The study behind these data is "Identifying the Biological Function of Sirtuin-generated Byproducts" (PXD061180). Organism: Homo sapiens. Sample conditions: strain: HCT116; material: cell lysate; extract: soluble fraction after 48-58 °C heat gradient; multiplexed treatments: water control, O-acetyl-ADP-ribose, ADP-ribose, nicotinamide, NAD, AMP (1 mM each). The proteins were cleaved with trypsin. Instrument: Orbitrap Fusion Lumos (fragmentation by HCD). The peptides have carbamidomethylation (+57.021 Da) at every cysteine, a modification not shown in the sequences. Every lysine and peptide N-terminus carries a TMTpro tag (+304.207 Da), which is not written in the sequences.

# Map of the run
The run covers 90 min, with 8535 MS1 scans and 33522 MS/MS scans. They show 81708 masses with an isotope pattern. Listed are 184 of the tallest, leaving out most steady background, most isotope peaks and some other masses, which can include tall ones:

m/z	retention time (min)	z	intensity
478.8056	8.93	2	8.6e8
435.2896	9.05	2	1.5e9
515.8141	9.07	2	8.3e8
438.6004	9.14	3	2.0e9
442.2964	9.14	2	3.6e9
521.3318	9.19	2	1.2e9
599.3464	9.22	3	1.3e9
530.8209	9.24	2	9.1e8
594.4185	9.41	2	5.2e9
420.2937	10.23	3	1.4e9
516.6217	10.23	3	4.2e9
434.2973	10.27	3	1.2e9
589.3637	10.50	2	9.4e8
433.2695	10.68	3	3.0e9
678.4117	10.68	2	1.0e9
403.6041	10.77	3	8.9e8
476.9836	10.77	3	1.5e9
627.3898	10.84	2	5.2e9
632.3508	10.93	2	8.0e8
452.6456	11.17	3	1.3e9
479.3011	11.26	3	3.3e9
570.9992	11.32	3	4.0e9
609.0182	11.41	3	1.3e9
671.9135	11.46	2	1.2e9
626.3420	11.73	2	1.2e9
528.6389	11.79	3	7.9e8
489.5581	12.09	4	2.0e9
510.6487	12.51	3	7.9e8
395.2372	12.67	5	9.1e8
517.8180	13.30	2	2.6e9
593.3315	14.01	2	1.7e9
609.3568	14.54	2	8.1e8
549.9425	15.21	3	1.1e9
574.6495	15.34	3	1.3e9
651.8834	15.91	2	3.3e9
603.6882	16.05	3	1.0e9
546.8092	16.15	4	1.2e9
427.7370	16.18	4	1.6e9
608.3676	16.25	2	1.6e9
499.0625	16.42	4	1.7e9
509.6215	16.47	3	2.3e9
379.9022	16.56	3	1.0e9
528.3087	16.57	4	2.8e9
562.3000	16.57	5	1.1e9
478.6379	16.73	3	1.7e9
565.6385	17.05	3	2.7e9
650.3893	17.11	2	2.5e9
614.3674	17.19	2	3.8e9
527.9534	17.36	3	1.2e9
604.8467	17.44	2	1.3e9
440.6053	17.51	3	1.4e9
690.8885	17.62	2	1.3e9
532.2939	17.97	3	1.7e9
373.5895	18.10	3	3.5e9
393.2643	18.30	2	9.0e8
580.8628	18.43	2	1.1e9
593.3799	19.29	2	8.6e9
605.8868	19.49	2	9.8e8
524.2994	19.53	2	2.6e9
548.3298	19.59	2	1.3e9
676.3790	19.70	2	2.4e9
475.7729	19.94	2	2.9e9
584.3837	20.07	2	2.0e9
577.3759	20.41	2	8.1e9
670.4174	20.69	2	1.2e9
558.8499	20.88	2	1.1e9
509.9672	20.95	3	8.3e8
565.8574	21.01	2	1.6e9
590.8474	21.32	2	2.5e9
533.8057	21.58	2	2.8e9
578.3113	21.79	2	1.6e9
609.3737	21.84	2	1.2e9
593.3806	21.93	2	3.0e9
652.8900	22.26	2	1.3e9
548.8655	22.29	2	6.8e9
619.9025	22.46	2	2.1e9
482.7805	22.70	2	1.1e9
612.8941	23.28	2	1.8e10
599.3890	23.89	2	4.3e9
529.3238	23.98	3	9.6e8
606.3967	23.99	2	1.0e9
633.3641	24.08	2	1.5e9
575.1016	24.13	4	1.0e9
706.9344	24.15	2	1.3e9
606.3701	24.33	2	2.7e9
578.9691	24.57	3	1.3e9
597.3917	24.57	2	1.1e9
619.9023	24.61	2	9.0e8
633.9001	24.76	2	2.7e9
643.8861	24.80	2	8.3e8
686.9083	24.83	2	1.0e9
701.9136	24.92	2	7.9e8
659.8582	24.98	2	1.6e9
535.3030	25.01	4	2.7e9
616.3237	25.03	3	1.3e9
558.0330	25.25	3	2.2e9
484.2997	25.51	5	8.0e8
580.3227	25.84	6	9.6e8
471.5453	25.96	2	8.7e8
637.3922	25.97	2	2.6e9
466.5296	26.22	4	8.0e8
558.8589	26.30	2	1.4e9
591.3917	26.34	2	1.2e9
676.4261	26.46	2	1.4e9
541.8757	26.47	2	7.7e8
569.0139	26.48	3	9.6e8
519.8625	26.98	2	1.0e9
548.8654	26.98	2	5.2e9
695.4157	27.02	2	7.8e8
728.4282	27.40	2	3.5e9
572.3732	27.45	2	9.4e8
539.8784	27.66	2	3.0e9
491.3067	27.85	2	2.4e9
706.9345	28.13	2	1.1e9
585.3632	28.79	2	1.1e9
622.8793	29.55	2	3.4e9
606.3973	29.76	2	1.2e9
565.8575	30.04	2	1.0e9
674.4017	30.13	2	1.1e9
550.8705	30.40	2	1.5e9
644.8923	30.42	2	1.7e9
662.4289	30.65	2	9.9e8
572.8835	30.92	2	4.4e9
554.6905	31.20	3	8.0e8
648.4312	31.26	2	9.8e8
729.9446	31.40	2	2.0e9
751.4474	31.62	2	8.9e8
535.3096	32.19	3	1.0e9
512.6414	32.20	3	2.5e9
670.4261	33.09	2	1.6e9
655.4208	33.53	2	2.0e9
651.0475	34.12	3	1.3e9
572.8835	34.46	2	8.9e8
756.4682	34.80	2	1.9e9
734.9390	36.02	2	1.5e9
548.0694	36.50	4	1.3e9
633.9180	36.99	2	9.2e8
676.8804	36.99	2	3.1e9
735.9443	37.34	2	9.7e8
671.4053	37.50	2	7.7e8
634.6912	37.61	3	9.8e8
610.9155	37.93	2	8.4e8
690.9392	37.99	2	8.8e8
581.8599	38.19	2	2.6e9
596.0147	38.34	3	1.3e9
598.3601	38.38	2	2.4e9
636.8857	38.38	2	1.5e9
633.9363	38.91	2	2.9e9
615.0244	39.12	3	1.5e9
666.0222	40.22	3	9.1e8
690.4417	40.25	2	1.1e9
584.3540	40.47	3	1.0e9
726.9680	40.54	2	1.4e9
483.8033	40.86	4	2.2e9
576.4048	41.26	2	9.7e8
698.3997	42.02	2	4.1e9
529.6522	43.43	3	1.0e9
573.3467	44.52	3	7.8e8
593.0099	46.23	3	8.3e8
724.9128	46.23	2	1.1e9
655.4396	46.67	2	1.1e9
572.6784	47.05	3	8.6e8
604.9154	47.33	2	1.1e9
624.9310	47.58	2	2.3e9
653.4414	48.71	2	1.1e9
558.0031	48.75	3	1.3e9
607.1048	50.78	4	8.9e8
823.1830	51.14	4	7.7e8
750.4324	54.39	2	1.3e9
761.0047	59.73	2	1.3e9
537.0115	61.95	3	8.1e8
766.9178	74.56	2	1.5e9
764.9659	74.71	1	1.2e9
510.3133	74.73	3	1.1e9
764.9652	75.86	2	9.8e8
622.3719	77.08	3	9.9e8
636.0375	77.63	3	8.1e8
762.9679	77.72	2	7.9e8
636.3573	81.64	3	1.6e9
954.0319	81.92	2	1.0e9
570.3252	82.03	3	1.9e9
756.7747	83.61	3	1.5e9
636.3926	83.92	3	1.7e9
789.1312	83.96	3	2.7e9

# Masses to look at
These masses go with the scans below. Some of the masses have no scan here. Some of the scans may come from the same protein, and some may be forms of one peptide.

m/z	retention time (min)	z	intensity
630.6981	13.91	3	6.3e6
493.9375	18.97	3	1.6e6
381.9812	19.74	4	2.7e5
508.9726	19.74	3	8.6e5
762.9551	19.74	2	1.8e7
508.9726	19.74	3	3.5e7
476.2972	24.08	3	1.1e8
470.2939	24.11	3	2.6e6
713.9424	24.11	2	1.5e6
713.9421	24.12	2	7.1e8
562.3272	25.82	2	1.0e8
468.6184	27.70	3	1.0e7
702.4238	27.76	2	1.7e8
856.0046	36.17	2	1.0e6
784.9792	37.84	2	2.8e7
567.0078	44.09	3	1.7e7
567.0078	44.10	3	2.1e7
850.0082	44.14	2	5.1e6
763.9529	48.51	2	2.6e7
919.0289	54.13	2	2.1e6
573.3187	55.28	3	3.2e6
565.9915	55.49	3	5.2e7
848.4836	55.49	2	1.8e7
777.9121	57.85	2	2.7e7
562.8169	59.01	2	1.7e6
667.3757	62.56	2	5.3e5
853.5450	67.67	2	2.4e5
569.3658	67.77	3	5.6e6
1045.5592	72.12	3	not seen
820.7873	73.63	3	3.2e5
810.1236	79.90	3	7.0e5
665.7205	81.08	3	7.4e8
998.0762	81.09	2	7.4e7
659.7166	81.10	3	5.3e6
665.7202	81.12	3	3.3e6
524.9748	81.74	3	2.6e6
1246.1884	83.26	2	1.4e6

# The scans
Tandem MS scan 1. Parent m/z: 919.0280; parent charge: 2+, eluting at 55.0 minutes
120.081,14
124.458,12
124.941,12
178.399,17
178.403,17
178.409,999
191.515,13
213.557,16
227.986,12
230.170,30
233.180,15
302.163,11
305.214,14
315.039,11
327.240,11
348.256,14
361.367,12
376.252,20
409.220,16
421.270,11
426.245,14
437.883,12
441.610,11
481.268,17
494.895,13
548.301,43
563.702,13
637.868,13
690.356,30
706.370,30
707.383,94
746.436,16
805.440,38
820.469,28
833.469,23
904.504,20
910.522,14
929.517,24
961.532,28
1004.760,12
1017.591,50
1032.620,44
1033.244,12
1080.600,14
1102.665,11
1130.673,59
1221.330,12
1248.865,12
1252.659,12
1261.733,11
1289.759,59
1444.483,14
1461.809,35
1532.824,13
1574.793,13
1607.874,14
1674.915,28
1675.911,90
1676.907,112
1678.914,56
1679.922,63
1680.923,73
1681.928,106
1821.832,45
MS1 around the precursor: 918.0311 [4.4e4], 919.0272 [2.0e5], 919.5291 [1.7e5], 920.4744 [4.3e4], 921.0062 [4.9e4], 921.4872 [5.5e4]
Assigned peaks:
mz,ion
426.245,y4
707.383,y7
820.469,y8
1032.620,y10
1289.759,y13
1461.809,y15
376.252,b1
548.301,b3
706.370,b5
805.440,b6
1017.591,b8
1130.673,b9
409.220,y4-17
690.356,y7-17
348.256,a1
910.522,p-17^2+
305.214,whole tag
Matches: {"AGDSAVLVLPPSPGPR": "90%"}
From: PDZ and LIM domain protein 2 (PDLIM2, Q96JY6)

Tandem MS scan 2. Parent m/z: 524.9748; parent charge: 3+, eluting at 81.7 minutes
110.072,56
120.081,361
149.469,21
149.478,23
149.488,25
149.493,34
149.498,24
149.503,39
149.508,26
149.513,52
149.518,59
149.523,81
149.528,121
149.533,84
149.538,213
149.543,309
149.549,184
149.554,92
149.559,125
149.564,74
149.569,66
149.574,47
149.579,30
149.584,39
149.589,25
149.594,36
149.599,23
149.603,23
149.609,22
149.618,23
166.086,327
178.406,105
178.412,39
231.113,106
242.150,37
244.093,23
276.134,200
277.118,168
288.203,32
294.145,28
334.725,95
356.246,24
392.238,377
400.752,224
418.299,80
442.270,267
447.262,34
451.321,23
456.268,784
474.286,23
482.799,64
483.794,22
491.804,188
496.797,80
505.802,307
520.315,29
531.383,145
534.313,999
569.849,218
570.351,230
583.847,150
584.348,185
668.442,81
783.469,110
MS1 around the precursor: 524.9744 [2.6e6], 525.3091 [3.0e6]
Assigned peaks:
mz,ion
166.086,y1
294.145,y2
418.299,b1
531.383,b2
668.442,b3
334.725,b3^2+
783.469,b4
392.238,b4^2+
456.268,b5^2+
505.802,b6^2+
534.313,b7^2+
583.847,b8^2+
276.134,y2-18
277.118,y2-17
447.262,b5-18^2+
496.797,b6-18^2+
242.150,internal-IQ
244.093,internal-DQ
110.072,imm H
120.081,imm F
584.348,b8^2+ M+1
Matches: {"LLHDQVGVIQF": "99%"}
From: Coatomer subunit alpha (COPA, P53621)

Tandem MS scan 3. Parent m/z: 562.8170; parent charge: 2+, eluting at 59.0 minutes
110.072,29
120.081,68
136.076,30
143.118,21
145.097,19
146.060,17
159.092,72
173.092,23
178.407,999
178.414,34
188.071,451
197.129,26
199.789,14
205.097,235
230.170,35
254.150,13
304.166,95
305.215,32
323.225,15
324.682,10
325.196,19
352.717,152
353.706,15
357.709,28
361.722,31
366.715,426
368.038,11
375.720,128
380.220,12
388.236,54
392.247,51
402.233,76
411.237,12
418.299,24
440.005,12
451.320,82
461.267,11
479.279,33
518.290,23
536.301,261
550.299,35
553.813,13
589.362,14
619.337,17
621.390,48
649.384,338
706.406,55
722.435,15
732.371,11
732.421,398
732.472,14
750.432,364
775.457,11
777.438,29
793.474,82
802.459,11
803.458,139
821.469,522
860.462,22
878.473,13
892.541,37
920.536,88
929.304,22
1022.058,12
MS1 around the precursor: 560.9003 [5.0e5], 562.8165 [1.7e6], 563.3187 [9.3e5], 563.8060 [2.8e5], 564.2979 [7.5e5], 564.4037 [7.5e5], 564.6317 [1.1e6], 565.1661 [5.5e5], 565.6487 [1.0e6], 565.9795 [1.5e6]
Assigned peaks:
mz,ion
205.097,y1
304.166,y2
392.247,b1
479.279,b2
536.301,b3
649.384,b4
750.432,b5
821.469,b6
920.536,b7
461.267,b2-18
518.290,b3-18
732.421,b5-18
803.458,b6-18
621.390,a4
722.435,a5
793.474,a6
892.541,a7
553.813,p-18^2+
145.097,internal-TA-28
173.092,internal-TA
159.092,imm W
305.215,whole tag
Matches: {"SSGLTAVW": "99%"}
From: Coatomer subunit alpha (COPA, P53621)

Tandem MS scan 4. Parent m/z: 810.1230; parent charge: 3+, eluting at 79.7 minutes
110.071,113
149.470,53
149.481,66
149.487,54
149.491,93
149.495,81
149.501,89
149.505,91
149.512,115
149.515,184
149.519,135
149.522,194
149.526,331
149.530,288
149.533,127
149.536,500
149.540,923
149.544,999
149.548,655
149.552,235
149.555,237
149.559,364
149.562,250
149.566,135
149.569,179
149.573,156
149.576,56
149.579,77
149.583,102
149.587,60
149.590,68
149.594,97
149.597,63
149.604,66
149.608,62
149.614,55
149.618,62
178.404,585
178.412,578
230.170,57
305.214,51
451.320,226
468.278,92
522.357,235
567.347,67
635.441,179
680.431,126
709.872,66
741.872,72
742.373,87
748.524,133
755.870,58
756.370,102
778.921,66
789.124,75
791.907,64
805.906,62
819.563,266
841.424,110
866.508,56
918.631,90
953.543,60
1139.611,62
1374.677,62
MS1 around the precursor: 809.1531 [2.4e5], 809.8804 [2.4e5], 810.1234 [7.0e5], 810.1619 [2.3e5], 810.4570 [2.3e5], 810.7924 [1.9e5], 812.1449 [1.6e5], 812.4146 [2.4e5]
Assigned peaks:
mz,ion
451.320,y1
522.357,y2
635.441,y3
748.524,y4
819.563,y5
918.631,y6
468.278,b1
567.347,b2
680.431,b3
866.508,b4
953.543,b5
1139.611,b7
755.870,b10^2+
110.071,imm H
305.214,whole tag
756.370,b10^2+ M+1
Matches: {"YVIWSADM[+15.9949]SHVALLAK": "99%"}
From: Coatomer subunit alpha (COPA, P53621)

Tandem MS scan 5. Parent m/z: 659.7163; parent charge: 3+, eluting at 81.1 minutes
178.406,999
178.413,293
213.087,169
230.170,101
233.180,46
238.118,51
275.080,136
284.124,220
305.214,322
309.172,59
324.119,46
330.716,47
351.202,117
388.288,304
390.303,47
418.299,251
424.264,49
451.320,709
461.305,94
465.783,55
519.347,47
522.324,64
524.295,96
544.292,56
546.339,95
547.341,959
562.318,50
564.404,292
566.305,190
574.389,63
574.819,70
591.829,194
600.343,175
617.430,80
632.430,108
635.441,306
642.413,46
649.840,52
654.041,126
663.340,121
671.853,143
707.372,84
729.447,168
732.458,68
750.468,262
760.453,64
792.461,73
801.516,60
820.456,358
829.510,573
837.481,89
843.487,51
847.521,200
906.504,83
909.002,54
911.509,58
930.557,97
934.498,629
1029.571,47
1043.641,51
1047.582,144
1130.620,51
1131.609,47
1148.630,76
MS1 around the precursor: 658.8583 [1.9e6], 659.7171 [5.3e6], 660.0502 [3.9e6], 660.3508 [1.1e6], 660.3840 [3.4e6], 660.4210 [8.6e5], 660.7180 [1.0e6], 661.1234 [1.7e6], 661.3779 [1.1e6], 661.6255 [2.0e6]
Assigned peaks: no assignments
Matches: unknown

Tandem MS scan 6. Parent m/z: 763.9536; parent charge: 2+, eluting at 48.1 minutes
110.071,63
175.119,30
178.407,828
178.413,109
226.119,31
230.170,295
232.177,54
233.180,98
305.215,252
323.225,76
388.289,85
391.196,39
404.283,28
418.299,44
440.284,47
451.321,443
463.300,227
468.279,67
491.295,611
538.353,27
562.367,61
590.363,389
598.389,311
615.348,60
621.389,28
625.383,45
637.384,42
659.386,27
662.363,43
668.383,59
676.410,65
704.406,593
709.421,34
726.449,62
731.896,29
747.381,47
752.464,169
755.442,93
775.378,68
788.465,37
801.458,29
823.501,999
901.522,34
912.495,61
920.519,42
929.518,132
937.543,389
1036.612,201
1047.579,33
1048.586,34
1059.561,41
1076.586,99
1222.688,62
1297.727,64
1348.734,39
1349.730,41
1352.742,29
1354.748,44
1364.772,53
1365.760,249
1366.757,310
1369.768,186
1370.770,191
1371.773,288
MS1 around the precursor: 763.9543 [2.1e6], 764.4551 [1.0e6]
Assigned peaks:
mz,ion
451.321,y1
598.389,y2
726.449,y3
823.501,y4
937.543,y5
1036.612,y6
491.295,b1
590.363,b2
704.406,b3
801.458,b4
929.518,b5
1076.586,b6
709.421,y3-17
920.519,y5-17
912.495,b5-17
1059.561,b6-17
463.300,a1
562.367,a2
676.410,a3
901.522,a5
1048.586,a6
755.442,p-17^2+
226.119,internal-PQ
305.215,whole tag
Matches: {"WVNPQFK": "99%"}
From: Calpain-1 catalytic subunit (CAPN1, P07384)

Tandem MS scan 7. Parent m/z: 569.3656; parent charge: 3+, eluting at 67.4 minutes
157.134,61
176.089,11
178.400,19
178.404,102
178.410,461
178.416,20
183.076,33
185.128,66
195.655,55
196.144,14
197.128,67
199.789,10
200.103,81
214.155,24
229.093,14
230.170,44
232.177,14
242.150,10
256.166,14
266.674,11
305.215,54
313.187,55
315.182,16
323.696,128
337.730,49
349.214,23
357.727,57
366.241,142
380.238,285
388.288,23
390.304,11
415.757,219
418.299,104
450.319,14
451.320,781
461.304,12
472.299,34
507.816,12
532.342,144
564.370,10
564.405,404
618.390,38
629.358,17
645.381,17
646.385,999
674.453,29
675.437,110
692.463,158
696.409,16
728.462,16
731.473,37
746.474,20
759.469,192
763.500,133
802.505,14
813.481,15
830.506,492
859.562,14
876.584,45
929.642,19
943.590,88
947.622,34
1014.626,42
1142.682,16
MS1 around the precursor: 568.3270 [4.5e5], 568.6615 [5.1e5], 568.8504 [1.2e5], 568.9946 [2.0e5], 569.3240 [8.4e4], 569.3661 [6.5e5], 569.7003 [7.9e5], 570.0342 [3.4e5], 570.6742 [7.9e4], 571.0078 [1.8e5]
Assigned peaks:
mz,ion
451.320,y1
564.405,y2
692.463,y3
763.500,y4
876.584,y5
947.622,y6
418.299,b1
532.342,b2
646.385,b3
759.469,b4
830.506,b5
943.590,b6
1014.626,b7
1142.682,b8
674.453,y3-18
675.437,y3-17
746.474,y4-17
859.562,y5-17
629.358,b3-17
813.481,b5-17
390.304,a1
618.390,a3
731.473,a4
157.134,internal-IA-28
185.128,internal-IA
200.103,internal-AQ
214.155,internal-QI-28
229.093,internal-NN
242.150,internal-QI
256.166,internal-ALA
313.187,internal-LAQ
305.215,whole tag
Matches: {"INNIALAQIK": "99%"}
From: Leucine-rich PPR motif-containing protein, mitochondrial (LRPPRC, P42704)

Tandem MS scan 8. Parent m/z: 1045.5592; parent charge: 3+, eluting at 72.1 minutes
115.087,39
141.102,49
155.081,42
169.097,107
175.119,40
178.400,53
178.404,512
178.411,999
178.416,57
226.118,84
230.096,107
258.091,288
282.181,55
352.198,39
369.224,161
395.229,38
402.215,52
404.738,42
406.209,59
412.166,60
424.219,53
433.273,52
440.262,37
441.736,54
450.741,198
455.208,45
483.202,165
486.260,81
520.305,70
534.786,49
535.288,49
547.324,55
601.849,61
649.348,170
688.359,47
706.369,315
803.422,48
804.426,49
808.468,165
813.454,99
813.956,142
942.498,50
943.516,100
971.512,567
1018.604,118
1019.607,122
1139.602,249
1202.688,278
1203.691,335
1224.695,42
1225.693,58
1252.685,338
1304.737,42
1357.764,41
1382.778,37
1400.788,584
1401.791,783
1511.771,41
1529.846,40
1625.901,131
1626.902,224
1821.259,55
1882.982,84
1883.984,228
Assigned peaks:
mz,ion
175.119,y1
369.224,y3
440.262,y4
808.468,y8
404.738,y8^2+
1018.604,y10
1202.688,y12
601.849,y12^2+
1400.788,y14
1625.901,y17
813.454,y17^2+
1882.982,y19
433.273,b2
520.305,b3
649.348,b4
706.369,b5
803.422,b6
971.512,b8
1139.602,b10
1252.685,b11
352.198,y3-17
1382.778,y14-18
688.359,b5-18
943.516,a8
1224.695,a11
226.118,internal-PGA
282.181,internal-PAL
395.229,internal-PSPL
412.166,internal-PCPG
424.219,internal-PGAPT
483.202,internal-PCPGA
547.324,internal-PPAPAL
804.426,b6 M+1
813.956,y17^2+ M+1
1019.607,y10 M+1
1203.691,y12 M+1
1225.693,a11 M+1
1401.791,y14 M+1
1626.902,y17 M+1
Matches: {"GASEGPPAPALPCPGAPTPSPLPTVAAPPR": "99%"}
From: Unconventional myosin-IXb (MYO9B, Q13459)

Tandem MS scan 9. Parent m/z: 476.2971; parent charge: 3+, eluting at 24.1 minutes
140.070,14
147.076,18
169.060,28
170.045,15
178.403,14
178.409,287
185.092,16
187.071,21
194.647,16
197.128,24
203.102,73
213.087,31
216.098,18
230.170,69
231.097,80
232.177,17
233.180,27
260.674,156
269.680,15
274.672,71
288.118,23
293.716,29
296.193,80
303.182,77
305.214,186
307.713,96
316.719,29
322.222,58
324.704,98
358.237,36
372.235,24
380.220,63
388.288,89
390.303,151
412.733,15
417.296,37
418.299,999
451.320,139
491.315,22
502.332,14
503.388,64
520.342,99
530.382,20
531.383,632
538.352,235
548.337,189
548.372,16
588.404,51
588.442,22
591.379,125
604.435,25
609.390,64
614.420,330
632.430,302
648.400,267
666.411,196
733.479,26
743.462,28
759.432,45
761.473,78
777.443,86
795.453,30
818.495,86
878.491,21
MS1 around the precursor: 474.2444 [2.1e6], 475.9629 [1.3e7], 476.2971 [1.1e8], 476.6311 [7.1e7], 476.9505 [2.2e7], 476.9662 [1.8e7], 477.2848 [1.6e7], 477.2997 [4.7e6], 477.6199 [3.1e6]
Assigned peaks:
mz,ion
451.320,y1
538.352,y2
269.680,y2^2+
609.390,y3
666.411,y4
795.453,y5
418.299,b1
531.383,b2
632.430,b3
761.473,b4
818.495,b5
520.342,y2-18
260.674,y2-18^2+
591.379,y3-18
296.193,y3-18^2+
648.400,y4-18
324.704,y4-18^2+
777.443,y5-18
878.491,y6-18
614.420,b3-18
743.462,b4-18
390.303,a1
503.388,a2
604.435,a3
733.479,a4
169.060,internal-EG-18
187.071,internal-EG
203.102,internal-TE-28
213.087,internal-TE-18
216.098,internal-GAS
231.097,internal-TE
288.118,internal-TEG
305.214,whole tag
Matches: {"LITEGASK": "99%"}
From: Isocitrate dehydrogenase [NAD] subunit alpha, mitochondrial (IDH3A, P50213)

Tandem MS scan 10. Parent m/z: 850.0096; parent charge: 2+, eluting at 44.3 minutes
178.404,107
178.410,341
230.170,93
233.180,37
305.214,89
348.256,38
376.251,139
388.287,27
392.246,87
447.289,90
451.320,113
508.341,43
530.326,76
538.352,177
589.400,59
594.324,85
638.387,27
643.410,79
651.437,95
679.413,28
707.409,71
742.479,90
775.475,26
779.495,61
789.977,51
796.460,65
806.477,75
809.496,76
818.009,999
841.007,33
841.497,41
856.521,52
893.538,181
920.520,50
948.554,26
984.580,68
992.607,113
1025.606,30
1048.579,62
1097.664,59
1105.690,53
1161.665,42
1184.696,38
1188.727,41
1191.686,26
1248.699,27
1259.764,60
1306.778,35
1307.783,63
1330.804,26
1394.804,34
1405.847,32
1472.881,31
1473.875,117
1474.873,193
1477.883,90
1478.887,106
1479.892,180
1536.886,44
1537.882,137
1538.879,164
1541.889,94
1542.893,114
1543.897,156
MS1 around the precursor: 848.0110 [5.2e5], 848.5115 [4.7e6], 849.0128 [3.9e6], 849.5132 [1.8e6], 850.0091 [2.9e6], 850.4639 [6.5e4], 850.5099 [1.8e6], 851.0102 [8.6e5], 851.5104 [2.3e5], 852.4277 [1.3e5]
Assigned peaks:
mz,ion
451.320,y1
538.352,y2
651.437,y3
779.495,y4
893.538,y5
992.607,y6
1105.690,y7
376.251,b1
447.289,b2
594.324,b3
707.409,b4
806.477,b5
920.520,b6
1048.579,b7
1161.665,b8
1248.699,b9
1188.727,y8-64
1259.764,y9-64
530.326,b3-64
643.410,b4-64
742.479,b5-64
856.521,b6-64
984.580,b7-64
1097.664,b8-64
1184.696,b9-64
348.256,a1
679.413,a4
818.009,p-64^2+
841.007,p-18^2+
841.497,p-17^2+
305.214,whole tag
Matches: {"AAM[+15.9949]IVNQLSK": "99%"}
From: Junction plakoglobin (JUP, P14923)

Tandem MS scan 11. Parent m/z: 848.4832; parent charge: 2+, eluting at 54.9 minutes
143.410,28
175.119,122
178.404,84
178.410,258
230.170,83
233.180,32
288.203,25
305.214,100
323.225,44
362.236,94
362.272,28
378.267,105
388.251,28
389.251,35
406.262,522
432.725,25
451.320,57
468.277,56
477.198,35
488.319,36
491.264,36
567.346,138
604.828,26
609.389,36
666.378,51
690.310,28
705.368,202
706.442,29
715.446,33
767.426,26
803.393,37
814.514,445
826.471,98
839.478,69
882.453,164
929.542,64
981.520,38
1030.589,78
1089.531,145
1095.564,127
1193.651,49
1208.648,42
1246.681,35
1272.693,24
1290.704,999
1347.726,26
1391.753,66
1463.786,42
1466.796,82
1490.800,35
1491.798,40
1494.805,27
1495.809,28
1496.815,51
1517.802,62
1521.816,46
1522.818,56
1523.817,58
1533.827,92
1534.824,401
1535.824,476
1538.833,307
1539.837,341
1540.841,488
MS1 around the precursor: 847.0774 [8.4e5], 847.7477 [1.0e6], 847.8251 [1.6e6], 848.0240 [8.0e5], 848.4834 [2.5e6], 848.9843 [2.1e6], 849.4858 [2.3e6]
Assigned peaks:
mz,ion
175.119,y1
288.203,y2
389.251,y3
488.319,y4
715.446,y6
814.514,y7
929.542,y8
1030.589,y9
1193.651,y10
1290.704,y11
406.262,b1
666.378,b3
767.426,b4
882.453,b5
981.520,b6
1095.564,b7
1208.648,b8
1272.693,y11-18
378.267,a1
839.478,p-18^2+
477.198,internal-PYTD
690.310,internal-PYTDVN
305.214,whole tag
Matches: {"TPYTDVNIVTIR": "99%"}
From: Isocitrate dehydrogenase [NAD] subunit alpha, mitochondrial (IDH3A, P50213)

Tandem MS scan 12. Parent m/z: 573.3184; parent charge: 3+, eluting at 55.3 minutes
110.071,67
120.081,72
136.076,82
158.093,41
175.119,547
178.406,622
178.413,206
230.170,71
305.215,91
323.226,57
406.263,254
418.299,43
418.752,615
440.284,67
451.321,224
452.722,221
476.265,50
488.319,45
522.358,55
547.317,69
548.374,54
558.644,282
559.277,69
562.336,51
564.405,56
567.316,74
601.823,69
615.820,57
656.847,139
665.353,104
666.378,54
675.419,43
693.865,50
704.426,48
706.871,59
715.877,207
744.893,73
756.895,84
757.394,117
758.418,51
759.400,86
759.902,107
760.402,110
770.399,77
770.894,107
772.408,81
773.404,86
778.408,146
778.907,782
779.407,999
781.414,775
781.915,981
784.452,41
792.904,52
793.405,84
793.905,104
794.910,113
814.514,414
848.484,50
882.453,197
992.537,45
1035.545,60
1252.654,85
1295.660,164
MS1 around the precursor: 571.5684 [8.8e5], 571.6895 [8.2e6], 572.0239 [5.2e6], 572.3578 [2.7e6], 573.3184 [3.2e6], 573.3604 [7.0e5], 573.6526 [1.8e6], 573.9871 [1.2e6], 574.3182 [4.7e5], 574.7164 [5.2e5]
Compared with scan 11, this peptide measures about 21.98 Da heavier. Recurring here: scan 11's b1, b3, y1, y4 and y7.
Assigned peaks:
mz,ion
175.119,y1
488.319,y4
814.514,y7
476.265,y8^2+
656.847,y11^2+
406.263,b1
666.378,b3
158.093,y1-17
1035.545,y9-17
1295.660,y11-17
567.316,p-18^3+
136.076,imm Y
305.215,whole tag
Matches: {"TPYTDVNIVTIR plus a sodium ion in place of a proton (+21.982 Da), site not determined": "90%"}
From: Isocitrate dehydrogenase [NAD] subunit alpha, mitochondrial (IDH3A, P50213)

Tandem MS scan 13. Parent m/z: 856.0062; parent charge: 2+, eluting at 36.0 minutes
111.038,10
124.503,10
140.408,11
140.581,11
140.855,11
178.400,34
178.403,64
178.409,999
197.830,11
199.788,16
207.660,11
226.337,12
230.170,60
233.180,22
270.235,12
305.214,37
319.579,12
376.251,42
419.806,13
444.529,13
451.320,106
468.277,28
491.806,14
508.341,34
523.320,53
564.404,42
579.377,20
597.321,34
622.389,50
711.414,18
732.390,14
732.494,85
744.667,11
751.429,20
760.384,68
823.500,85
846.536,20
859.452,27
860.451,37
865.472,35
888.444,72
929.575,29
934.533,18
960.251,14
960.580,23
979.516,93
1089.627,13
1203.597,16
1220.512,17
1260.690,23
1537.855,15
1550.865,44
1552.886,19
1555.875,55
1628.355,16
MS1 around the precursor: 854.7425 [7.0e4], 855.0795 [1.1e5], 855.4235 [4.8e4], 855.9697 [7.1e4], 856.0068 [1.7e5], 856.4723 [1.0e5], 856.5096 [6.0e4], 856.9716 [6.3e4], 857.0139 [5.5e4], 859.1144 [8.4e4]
Assigned peaks:
mz,ion
451.320,y1
564.404,y2
732.494,y4
846.536,y5
960.580,y6
1089.627,y7
376.251,b1
523.320,b2
622.389,b3
751.429,b4
865.472,b5
979.516,b6
1260.690,b9
305.214,whole tag
Matches: {"AFVENNPAIK": "99%"}
From: Ankyrin repeat and IBR domain-containing protein 1 (ANKIB1, Q9P2G1)

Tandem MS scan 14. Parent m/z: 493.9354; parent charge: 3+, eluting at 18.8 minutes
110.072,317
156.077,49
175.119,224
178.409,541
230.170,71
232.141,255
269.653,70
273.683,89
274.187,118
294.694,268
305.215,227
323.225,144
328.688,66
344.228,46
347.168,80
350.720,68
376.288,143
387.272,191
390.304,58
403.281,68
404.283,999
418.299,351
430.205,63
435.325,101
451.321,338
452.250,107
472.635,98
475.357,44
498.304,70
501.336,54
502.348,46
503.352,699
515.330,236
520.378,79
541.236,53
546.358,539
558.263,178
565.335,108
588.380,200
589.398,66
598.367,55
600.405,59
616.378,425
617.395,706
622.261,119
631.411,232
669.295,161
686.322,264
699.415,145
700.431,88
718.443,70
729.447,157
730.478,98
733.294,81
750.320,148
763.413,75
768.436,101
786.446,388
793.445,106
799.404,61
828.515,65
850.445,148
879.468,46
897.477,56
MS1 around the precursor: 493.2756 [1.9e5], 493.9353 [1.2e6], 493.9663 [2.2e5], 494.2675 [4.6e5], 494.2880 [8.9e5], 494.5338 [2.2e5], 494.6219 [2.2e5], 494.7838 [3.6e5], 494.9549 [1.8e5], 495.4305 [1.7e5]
Assigned peaks:
mz,ion
175.119,y1
232.141,y2
347.168,y3
622.261,y5
750.320,y6
418.299,b1
546.358,b2
617.395,b3
730.478,b4
430.205,y4-64
558.263,y5-64
686.322,y6-64
733.294,y6-17
799.404,y7-64
390.304,a1
589.398,a3
305.215,whole tag
Matches: {"LQALQQM[+15.9949]DGR": "99%"}
From: Golgin subfamily A member 4 (GOLGA4, Q13439)

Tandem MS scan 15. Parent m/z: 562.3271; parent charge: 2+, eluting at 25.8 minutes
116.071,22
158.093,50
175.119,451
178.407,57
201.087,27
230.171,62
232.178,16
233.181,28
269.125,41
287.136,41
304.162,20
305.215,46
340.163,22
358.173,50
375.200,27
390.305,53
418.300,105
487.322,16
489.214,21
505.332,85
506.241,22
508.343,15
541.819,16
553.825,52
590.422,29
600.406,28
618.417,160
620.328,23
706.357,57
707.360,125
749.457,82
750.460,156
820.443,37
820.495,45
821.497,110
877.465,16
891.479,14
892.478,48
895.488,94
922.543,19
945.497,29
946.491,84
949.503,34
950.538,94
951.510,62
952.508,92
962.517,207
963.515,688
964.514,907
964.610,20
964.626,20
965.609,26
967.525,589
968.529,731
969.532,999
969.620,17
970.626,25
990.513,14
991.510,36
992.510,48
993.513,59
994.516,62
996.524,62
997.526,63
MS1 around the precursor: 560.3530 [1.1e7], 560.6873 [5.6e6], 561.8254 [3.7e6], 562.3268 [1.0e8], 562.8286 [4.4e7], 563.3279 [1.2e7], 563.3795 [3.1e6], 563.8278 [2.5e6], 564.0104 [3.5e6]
Assigned peaks:
mz,ion
175.119,y1
304.162,y2
375.200,y3
506.241,y4
706.357,y6
418.300,b1
505.332,b2
618.417,b3
749.457,b4
820.495,b5
158.093,y1-17
287.136,y2-17
358.173,y3-17
489.214,y4-17
487.322,b2-18
600.406,b3-18
390.305,a1
590.422,a3
305.215,whole tag
Matches: {"ISIMAER": "99%"}
From: Leucine-rich PPR motif-containing protein, mitochondrial (LRPPRC, P42704)

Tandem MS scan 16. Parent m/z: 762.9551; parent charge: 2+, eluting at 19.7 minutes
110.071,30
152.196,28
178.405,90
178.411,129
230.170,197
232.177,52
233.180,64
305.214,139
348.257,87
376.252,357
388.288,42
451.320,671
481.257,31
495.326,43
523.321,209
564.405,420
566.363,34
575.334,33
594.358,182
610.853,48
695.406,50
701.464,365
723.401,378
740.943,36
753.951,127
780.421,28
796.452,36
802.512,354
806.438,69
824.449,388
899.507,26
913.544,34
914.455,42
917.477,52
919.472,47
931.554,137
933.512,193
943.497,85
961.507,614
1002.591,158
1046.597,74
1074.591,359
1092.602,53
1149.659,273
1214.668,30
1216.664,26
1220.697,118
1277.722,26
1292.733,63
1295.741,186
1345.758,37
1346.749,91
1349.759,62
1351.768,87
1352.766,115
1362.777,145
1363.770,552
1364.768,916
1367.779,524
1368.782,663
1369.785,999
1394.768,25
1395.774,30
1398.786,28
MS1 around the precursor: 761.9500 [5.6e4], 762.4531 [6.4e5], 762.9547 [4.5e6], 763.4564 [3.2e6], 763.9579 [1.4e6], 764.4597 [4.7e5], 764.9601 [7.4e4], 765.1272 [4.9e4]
Assigned peaks:
mz,ion
451.320,y1
564.405,y2
701.464,y3
802.512,y4
931.554,y5
1002.591,y6
1149.659,y7
575.334,y7^2+
376.252,b1
523.321,b2
594.358,b3
723.401,b4
824.449,b5
961.507,b6
481.257,b6^2+
1074.591,b7
913.544,y5-18
806.438,b5-18
943.497,b6-18
348.257,a1
495.326,a2
566.363,a3
695.406,a4
796.452,a5
933.512,a6
1046.597,a7
753.951,p-18^2+
110.071,imm H
305.214,whole tag
Matches: {"AFAETHIK": "99%"}
From: Leucine-rich PPR motif-containing protein, mitochondrial (LRPPRC, P42704)

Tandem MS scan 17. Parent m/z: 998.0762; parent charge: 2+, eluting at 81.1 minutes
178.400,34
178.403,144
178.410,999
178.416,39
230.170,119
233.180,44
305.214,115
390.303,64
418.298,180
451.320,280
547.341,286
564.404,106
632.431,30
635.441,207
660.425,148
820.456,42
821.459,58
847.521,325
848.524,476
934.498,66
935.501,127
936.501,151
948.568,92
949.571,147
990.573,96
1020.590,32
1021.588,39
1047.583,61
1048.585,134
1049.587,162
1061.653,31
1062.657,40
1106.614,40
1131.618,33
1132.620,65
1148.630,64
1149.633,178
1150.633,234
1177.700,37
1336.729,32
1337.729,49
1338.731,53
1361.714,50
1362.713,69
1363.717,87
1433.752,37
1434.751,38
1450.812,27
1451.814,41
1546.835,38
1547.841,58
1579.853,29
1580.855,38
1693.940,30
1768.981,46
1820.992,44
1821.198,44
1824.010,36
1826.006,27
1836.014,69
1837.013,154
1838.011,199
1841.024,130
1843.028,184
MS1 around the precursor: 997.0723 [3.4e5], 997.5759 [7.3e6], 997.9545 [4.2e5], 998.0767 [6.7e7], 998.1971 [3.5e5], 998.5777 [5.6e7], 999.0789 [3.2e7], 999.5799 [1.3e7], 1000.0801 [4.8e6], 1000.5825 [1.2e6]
Assigned peaks:
mz,ion
451.320,y1
564.404,y2
635.441,y3
847.521,y5
948.568,y6
1061.653,y7
418.298,b1
547.341,b2
660.425,b3
820.456,b4
934.498,b5
1047.583,b6
1148.630,b7
390.303,a1
632.431,a3
305.214,whole tag
1062.657,y7 M+1
Matches: {"LEICNLTPDALK": "99%"}
From: Calpain-1 catalytic subunit (CAPN1, P07384)

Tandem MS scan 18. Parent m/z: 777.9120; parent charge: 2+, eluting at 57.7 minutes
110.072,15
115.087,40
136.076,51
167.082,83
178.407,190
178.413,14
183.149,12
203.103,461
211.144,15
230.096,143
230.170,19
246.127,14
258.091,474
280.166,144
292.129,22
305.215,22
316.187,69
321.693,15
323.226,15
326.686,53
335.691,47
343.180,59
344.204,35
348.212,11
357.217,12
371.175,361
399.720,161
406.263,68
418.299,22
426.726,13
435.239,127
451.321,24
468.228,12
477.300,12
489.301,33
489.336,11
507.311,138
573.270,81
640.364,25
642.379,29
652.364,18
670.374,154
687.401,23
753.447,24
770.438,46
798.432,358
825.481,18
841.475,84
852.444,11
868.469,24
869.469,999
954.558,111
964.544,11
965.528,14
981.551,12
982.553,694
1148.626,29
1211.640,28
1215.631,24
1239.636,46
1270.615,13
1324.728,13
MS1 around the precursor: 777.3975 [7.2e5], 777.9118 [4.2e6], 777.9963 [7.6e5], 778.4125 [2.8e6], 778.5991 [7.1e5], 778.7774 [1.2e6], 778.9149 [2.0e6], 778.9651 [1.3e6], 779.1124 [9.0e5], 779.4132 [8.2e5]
Assigned peaks:
mz,ion
203.103,y2
316.187,y3
573.270,y5
406.263,b1
507.311,b2
670.374,b3
798.432,b4
869.469,b5
982.553,b6
1239.636,b8
489.301,b2-18
652.364,b3-18
852.444,b5-17
964.544,b6-18
965.528,b6-17
642.379,a3
770.438,a4
841.475,a5
954.558,a6
1211.640,a8
183.149,internal-LP-28
211.144,internal-LP
230.096,internal-PC-28
258.091,internal-PC
292.129,internal-YQ
371.175,internal-LPC
468.228,internal-PCLP
136.076,imm Y
305.215,whole tag
Matches: {"TTYQALPCLPS": "99%"}
From: Coatomer subunit alpha (COPA, P53621)

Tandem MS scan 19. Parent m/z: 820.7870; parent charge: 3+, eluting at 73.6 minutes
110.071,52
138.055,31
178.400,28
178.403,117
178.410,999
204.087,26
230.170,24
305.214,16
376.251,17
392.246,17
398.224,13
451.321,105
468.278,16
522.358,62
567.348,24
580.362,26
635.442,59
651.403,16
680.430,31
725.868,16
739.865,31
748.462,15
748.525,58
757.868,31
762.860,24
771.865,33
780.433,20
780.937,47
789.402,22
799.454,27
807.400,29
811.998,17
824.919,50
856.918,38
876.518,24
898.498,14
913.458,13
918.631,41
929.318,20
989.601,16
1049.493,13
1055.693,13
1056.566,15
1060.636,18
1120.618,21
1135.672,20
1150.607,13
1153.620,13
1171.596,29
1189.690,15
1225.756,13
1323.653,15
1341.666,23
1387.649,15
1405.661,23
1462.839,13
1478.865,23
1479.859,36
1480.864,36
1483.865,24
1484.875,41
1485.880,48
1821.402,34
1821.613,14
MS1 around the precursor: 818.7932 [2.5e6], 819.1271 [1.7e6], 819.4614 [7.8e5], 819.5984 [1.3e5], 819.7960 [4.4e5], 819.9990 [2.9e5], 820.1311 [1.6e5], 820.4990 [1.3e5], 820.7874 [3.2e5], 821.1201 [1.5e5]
Against scan 4, this peptide measures about 31.99 Da heavier. Shared peaks include that scan's b1, b2, b3, y1, y2, y3, y4 and y6. Moved by the same mass, divided by the ion's charge: that scan's b4 to 898.498, b7 to 1171.596, b10^2+ to 771.865.
Assigned peaks:
mz,ion
451.321,y1
522.358,y2
635.442,y3
748.525,y4
918.631,y6
1055.693,y7
468.278,b1
567.348,b2
680.430,b3
898.498,b4
1056.566,b6
1171.596,b7
1405.661,b9
771.865,b10^2+
856.918,b12^2+
913.458,b13^2+
1225.756,y9-64
1341.666,b9-64
1387.649,b9-18
762.860,b10-18^2+
799.454,p-64^3+
110.071,imm H
305.214,whole tag
Matches: {"YVIW[+31.9898]SADM[+15.9949]SHVALLAK": "90%"}
From: Coatomer subunit alpha (COPA, P53621)

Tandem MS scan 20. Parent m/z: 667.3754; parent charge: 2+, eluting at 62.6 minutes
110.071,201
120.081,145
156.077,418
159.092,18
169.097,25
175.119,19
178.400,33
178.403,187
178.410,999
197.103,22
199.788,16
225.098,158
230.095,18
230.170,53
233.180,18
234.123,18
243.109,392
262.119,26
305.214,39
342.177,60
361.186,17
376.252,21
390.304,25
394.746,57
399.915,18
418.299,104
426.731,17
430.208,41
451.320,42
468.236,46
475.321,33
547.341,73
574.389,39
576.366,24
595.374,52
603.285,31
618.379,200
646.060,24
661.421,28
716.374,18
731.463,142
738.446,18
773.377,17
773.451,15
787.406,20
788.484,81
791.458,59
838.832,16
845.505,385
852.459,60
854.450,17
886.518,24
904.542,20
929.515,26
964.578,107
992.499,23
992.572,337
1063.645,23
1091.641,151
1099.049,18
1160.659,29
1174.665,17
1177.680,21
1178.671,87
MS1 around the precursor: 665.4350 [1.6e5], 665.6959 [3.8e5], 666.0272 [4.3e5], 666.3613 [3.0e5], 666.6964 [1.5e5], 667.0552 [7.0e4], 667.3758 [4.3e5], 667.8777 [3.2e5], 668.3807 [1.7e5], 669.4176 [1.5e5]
Assigned peaks:
mz,ion
156.077,y1
243.109,y2
342.177,y3
603.285,y6
716.374,y7
787.406,y8
418.299,b1
547.341,b2
618.379,b3
731.463,b4
788.484,b5
845.505,b6
992.572,b7
1091.641,b8
1178.671,b9
225.098,y2-18
1160.659,b9-18
390.304,a1
964.578,a7
1063.645,a8
262.119,internal-GGF
361.186,internal-GGFV
110.071,imm H
120.081,imm F
305.214,whole tag
Matches: {"IEALGGFVSH": "99%"}
From: Protein phosphatase 1F (PPM1F, P49593)

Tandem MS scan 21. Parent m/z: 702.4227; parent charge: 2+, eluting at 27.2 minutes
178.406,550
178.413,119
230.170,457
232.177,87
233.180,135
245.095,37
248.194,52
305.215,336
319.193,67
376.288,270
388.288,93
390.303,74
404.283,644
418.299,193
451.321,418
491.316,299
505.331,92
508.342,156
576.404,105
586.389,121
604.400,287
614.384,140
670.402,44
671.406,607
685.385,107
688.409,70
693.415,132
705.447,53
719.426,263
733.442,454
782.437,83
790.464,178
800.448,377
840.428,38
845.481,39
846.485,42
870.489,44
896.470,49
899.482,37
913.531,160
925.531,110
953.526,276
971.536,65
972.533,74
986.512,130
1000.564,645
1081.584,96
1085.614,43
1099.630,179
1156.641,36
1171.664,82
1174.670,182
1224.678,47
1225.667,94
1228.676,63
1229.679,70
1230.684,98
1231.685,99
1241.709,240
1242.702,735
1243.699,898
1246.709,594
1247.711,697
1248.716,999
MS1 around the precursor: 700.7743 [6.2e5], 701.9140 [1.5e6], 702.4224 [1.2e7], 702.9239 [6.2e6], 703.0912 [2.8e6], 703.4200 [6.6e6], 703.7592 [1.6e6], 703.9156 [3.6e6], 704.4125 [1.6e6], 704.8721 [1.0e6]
Assigned peaks:
mz,ion
451.321,y1
614.384,y2
671.406,y3
800.448,y4
913.531,y5
1000.564,y6
404.283,b1
491.316,b2
604.400,b3
733.442,b4
790.464,b5
953.526,b6
782.437,y4-18
586.389,b3-18
376.288,a1
576.404,a3
705.447,a4
925.531,a6
693.415,p-18^2+
305.215,whole tag
Matches: {"VSIEGYK": "99%"}
From: Isocitrate dehydrogenase [NAD] subunit alpha, mitochondrial (IDH3A, P50213)

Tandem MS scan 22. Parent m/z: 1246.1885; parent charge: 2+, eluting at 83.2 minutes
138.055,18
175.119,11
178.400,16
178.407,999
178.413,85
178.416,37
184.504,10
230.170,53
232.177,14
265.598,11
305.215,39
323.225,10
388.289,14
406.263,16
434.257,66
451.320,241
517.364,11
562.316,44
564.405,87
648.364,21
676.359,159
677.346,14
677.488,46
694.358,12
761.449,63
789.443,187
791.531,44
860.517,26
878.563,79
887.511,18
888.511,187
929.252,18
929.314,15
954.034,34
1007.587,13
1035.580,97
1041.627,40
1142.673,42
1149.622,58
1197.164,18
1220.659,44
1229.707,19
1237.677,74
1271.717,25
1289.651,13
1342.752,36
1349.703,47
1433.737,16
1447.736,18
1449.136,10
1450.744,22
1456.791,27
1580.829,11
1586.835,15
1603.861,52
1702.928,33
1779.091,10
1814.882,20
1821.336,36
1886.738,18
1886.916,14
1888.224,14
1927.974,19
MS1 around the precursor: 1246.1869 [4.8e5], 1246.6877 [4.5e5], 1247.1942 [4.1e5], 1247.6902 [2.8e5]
Assigned peaks:
mz,ion
451.320,y1
564.405,y2
677.488,y3
791.531,y4
878.563,y5
1041.627,y6
1142.673,y7
1271.717,y8
1342.752,y9
1456.791,y10
1603.861,y11
1702.928,y12
434.257,b1
562.316,b2
676.359,b3
789.443,b4
888.511,b5
1035.580,b6
1149.622,b7
1220.659,b8
1349.703,b9
1450.744,b10
1814.882,b13
1927.974,b14
1586.835,y11-17
406.263,a1
648.364,a3
761.449,a4
860.517,a5
1007.587,a6
1237.677,p-17^2+
305.215,whole tag
Matches: {"EQNIVFNAETYSNLIK": "99%"}
From: Leucine-rich PPR motif-containing protein, mitochondrial (LRPPRC, P42704)

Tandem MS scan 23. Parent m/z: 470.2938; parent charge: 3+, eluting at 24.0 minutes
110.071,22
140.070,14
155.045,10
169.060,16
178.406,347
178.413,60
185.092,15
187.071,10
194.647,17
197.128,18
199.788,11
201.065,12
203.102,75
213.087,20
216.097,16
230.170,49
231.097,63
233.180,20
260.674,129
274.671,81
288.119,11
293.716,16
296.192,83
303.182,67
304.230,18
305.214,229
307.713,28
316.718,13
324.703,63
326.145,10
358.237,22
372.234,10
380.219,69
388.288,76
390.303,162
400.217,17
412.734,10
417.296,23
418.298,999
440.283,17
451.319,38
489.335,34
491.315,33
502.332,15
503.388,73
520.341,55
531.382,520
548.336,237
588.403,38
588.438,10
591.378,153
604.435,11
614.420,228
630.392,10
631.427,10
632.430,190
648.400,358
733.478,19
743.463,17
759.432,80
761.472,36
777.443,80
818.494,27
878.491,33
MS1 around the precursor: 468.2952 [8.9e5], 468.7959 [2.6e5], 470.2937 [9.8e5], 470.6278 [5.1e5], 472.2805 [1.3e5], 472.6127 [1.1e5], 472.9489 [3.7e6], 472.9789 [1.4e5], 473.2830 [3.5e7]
Against scan 9, the neutral mass is about 18.01 Da lighter. Recurring here: scan 9's b1, b2, b3, b4, b5 and y1. Shifted by that mass, divided by the ion's charge: that scan's y2 to 520.341, y2^2+ to 260.674, y3 to 591.378, y4 to 648.400, y5 to 777.443.
Assigned peaks:
mz,ion
451.319,y1
520.341,y2
260.674,y2^2+
591.378,y3
296.192,y3^2+
648.400,y4
324.703,y4^2+
777.443,y5
878.491,y6
418.298,b1
531.382,b2
632.430,b3
761.472,b4
818.494,b5
502.332,y2-18
630.392,y4-18
759.432,y5-18
380.219,y5-18^2+
614.420,b3-18
743.463,b4-18
390.303,a1
503.388,a2
604.435,a3
733.478,a4
169.060,internal-EG-18
187.071,internal-EG
203.102,internal-TE-28
213.087,internal-TE-18
231.097,internal-TE
288.119,internal-TEG
305.214,whole tag
Matches: {"LITEGAS[-18.0106]K": "90%"}
From: Isocitrate dehydrogenase [NAD] subunit alpha, mitochondrial (IDH3A, P50213)

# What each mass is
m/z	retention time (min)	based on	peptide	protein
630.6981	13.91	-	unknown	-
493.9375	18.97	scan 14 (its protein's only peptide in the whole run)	LQALQQM[+15.9949]DGR	GOLGA4 (rests on one peptide)
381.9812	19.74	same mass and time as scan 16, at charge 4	AFAETHIK	LRPPRC
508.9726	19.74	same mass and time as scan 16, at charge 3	AFAETHIK	LRPPRC
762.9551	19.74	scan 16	AFAETHIK	LRPPRC
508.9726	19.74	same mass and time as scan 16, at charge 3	AFAETHIK	LRPPRC
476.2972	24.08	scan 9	LITEGASK	IDH3A
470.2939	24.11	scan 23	LITEGAS[-18.0106]K	IDH3A
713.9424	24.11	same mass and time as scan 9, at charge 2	LITEGASK	IDH3A
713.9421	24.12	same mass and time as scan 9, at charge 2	LITEGASK	IDH3A
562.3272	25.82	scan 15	ISIMAER	LRPPRC
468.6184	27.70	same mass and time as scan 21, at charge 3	VSIEGYK	IDH3A
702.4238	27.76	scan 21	VSIEGYK	IDH3A
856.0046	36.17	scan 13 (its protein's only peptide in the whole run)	AFVENNPAIK	ANKIB1 (rests on one peptide)
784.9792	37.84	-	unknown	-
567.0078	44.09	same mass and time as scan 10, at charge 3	AAM[+15.9949]IVNQLSK	JUP
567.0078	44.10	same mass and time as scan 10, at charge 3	AAM[+15.9949]IVNQLSK	JUP
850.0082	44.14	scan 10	AAM[+15.9949]IVNQLSK	JUP
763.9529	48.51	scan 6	WVNPQFK	CAPN1
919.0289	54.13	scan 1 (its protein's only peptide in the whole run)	AGDSAVLVLPPSPGPR	PDLIM2 (rests on one peptide)
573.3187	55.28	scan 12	TPYTDVNIVTIR and a sodium ion in place of a proton (+21.982 Da), position not fixed by the fragments	IDH3A
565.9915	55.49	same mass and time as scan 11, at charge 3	TPYTDVNIVTIR	IDH3A
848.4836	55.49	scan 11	TPYTDVNIVTIR	IDH3A
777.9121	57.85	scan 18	TTYQALPCLPS	COPA
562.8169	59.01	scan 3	SSGLTAVW	COPA
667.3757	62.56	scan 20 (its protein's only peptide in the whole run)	IEALGGFVSH	PPM1F (rests on one peptide)
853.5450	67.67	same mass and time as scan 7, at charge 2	INNIALAQIK	LRPPRC
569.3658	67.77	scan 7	INNIALAQIK	LRPPRC
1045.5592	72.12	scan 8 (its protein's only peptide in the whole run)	GASEGPPAPALPCPGAPTPSPLPTVAAPPR	MYO9B (rests on one peptide)
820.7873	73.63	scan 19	YVIW[+31.9898]SADM[+15.9949]SHVALLAK	COPA
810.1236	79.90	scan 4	YVIWSADM[+15.9949]SHVALLAK	COPA
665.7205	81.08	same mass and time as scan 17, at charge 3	LEICNLTPDALK	CAPN1
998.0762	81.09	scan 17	LEICNLTPDALK	CAPN1
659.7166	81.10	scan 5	unknown	-
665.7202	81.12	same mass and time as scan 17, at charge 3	LEICNLTPDALK	CAPN1
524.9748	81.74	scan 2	LLHDQVGVIQF	COPA
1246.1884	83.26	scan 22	EQNIVFNAETYSNLIK	LRPPRC

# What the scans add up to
- Scans 2, 3, 4, 18 and 19: 4 peptides of Coatomer subunit alpha (COPA, P53621). These scans cover residues 413-420, 493-508, 942-952 and 968-978 of its 1224 residues.
- Scans 6 and 17: 2 peptides of Calpain-1 catalytic subunit (CAPN1, P07384). These scans cover residues 348-359 and 392-398 of its 714 residues.
- Scans 7, 15, 16 and 22: 4 peptides of Leucine-rich PPR motif-containing protein, mitochondrial (LRPPRC, P42704). These scans cover residues 1060-1075, 1091-1098, 1180-1189 and 1237-1243 of its 1394 residues.
- Scans 9, 11, 12, 21 and 23: 3 peptides of Isocitrate dehydrogenase [NAD] subunit alpha, mitochondrial (IDH3A, P50213). These scans cover residues 128-146 and 170-177 of its 366 residues.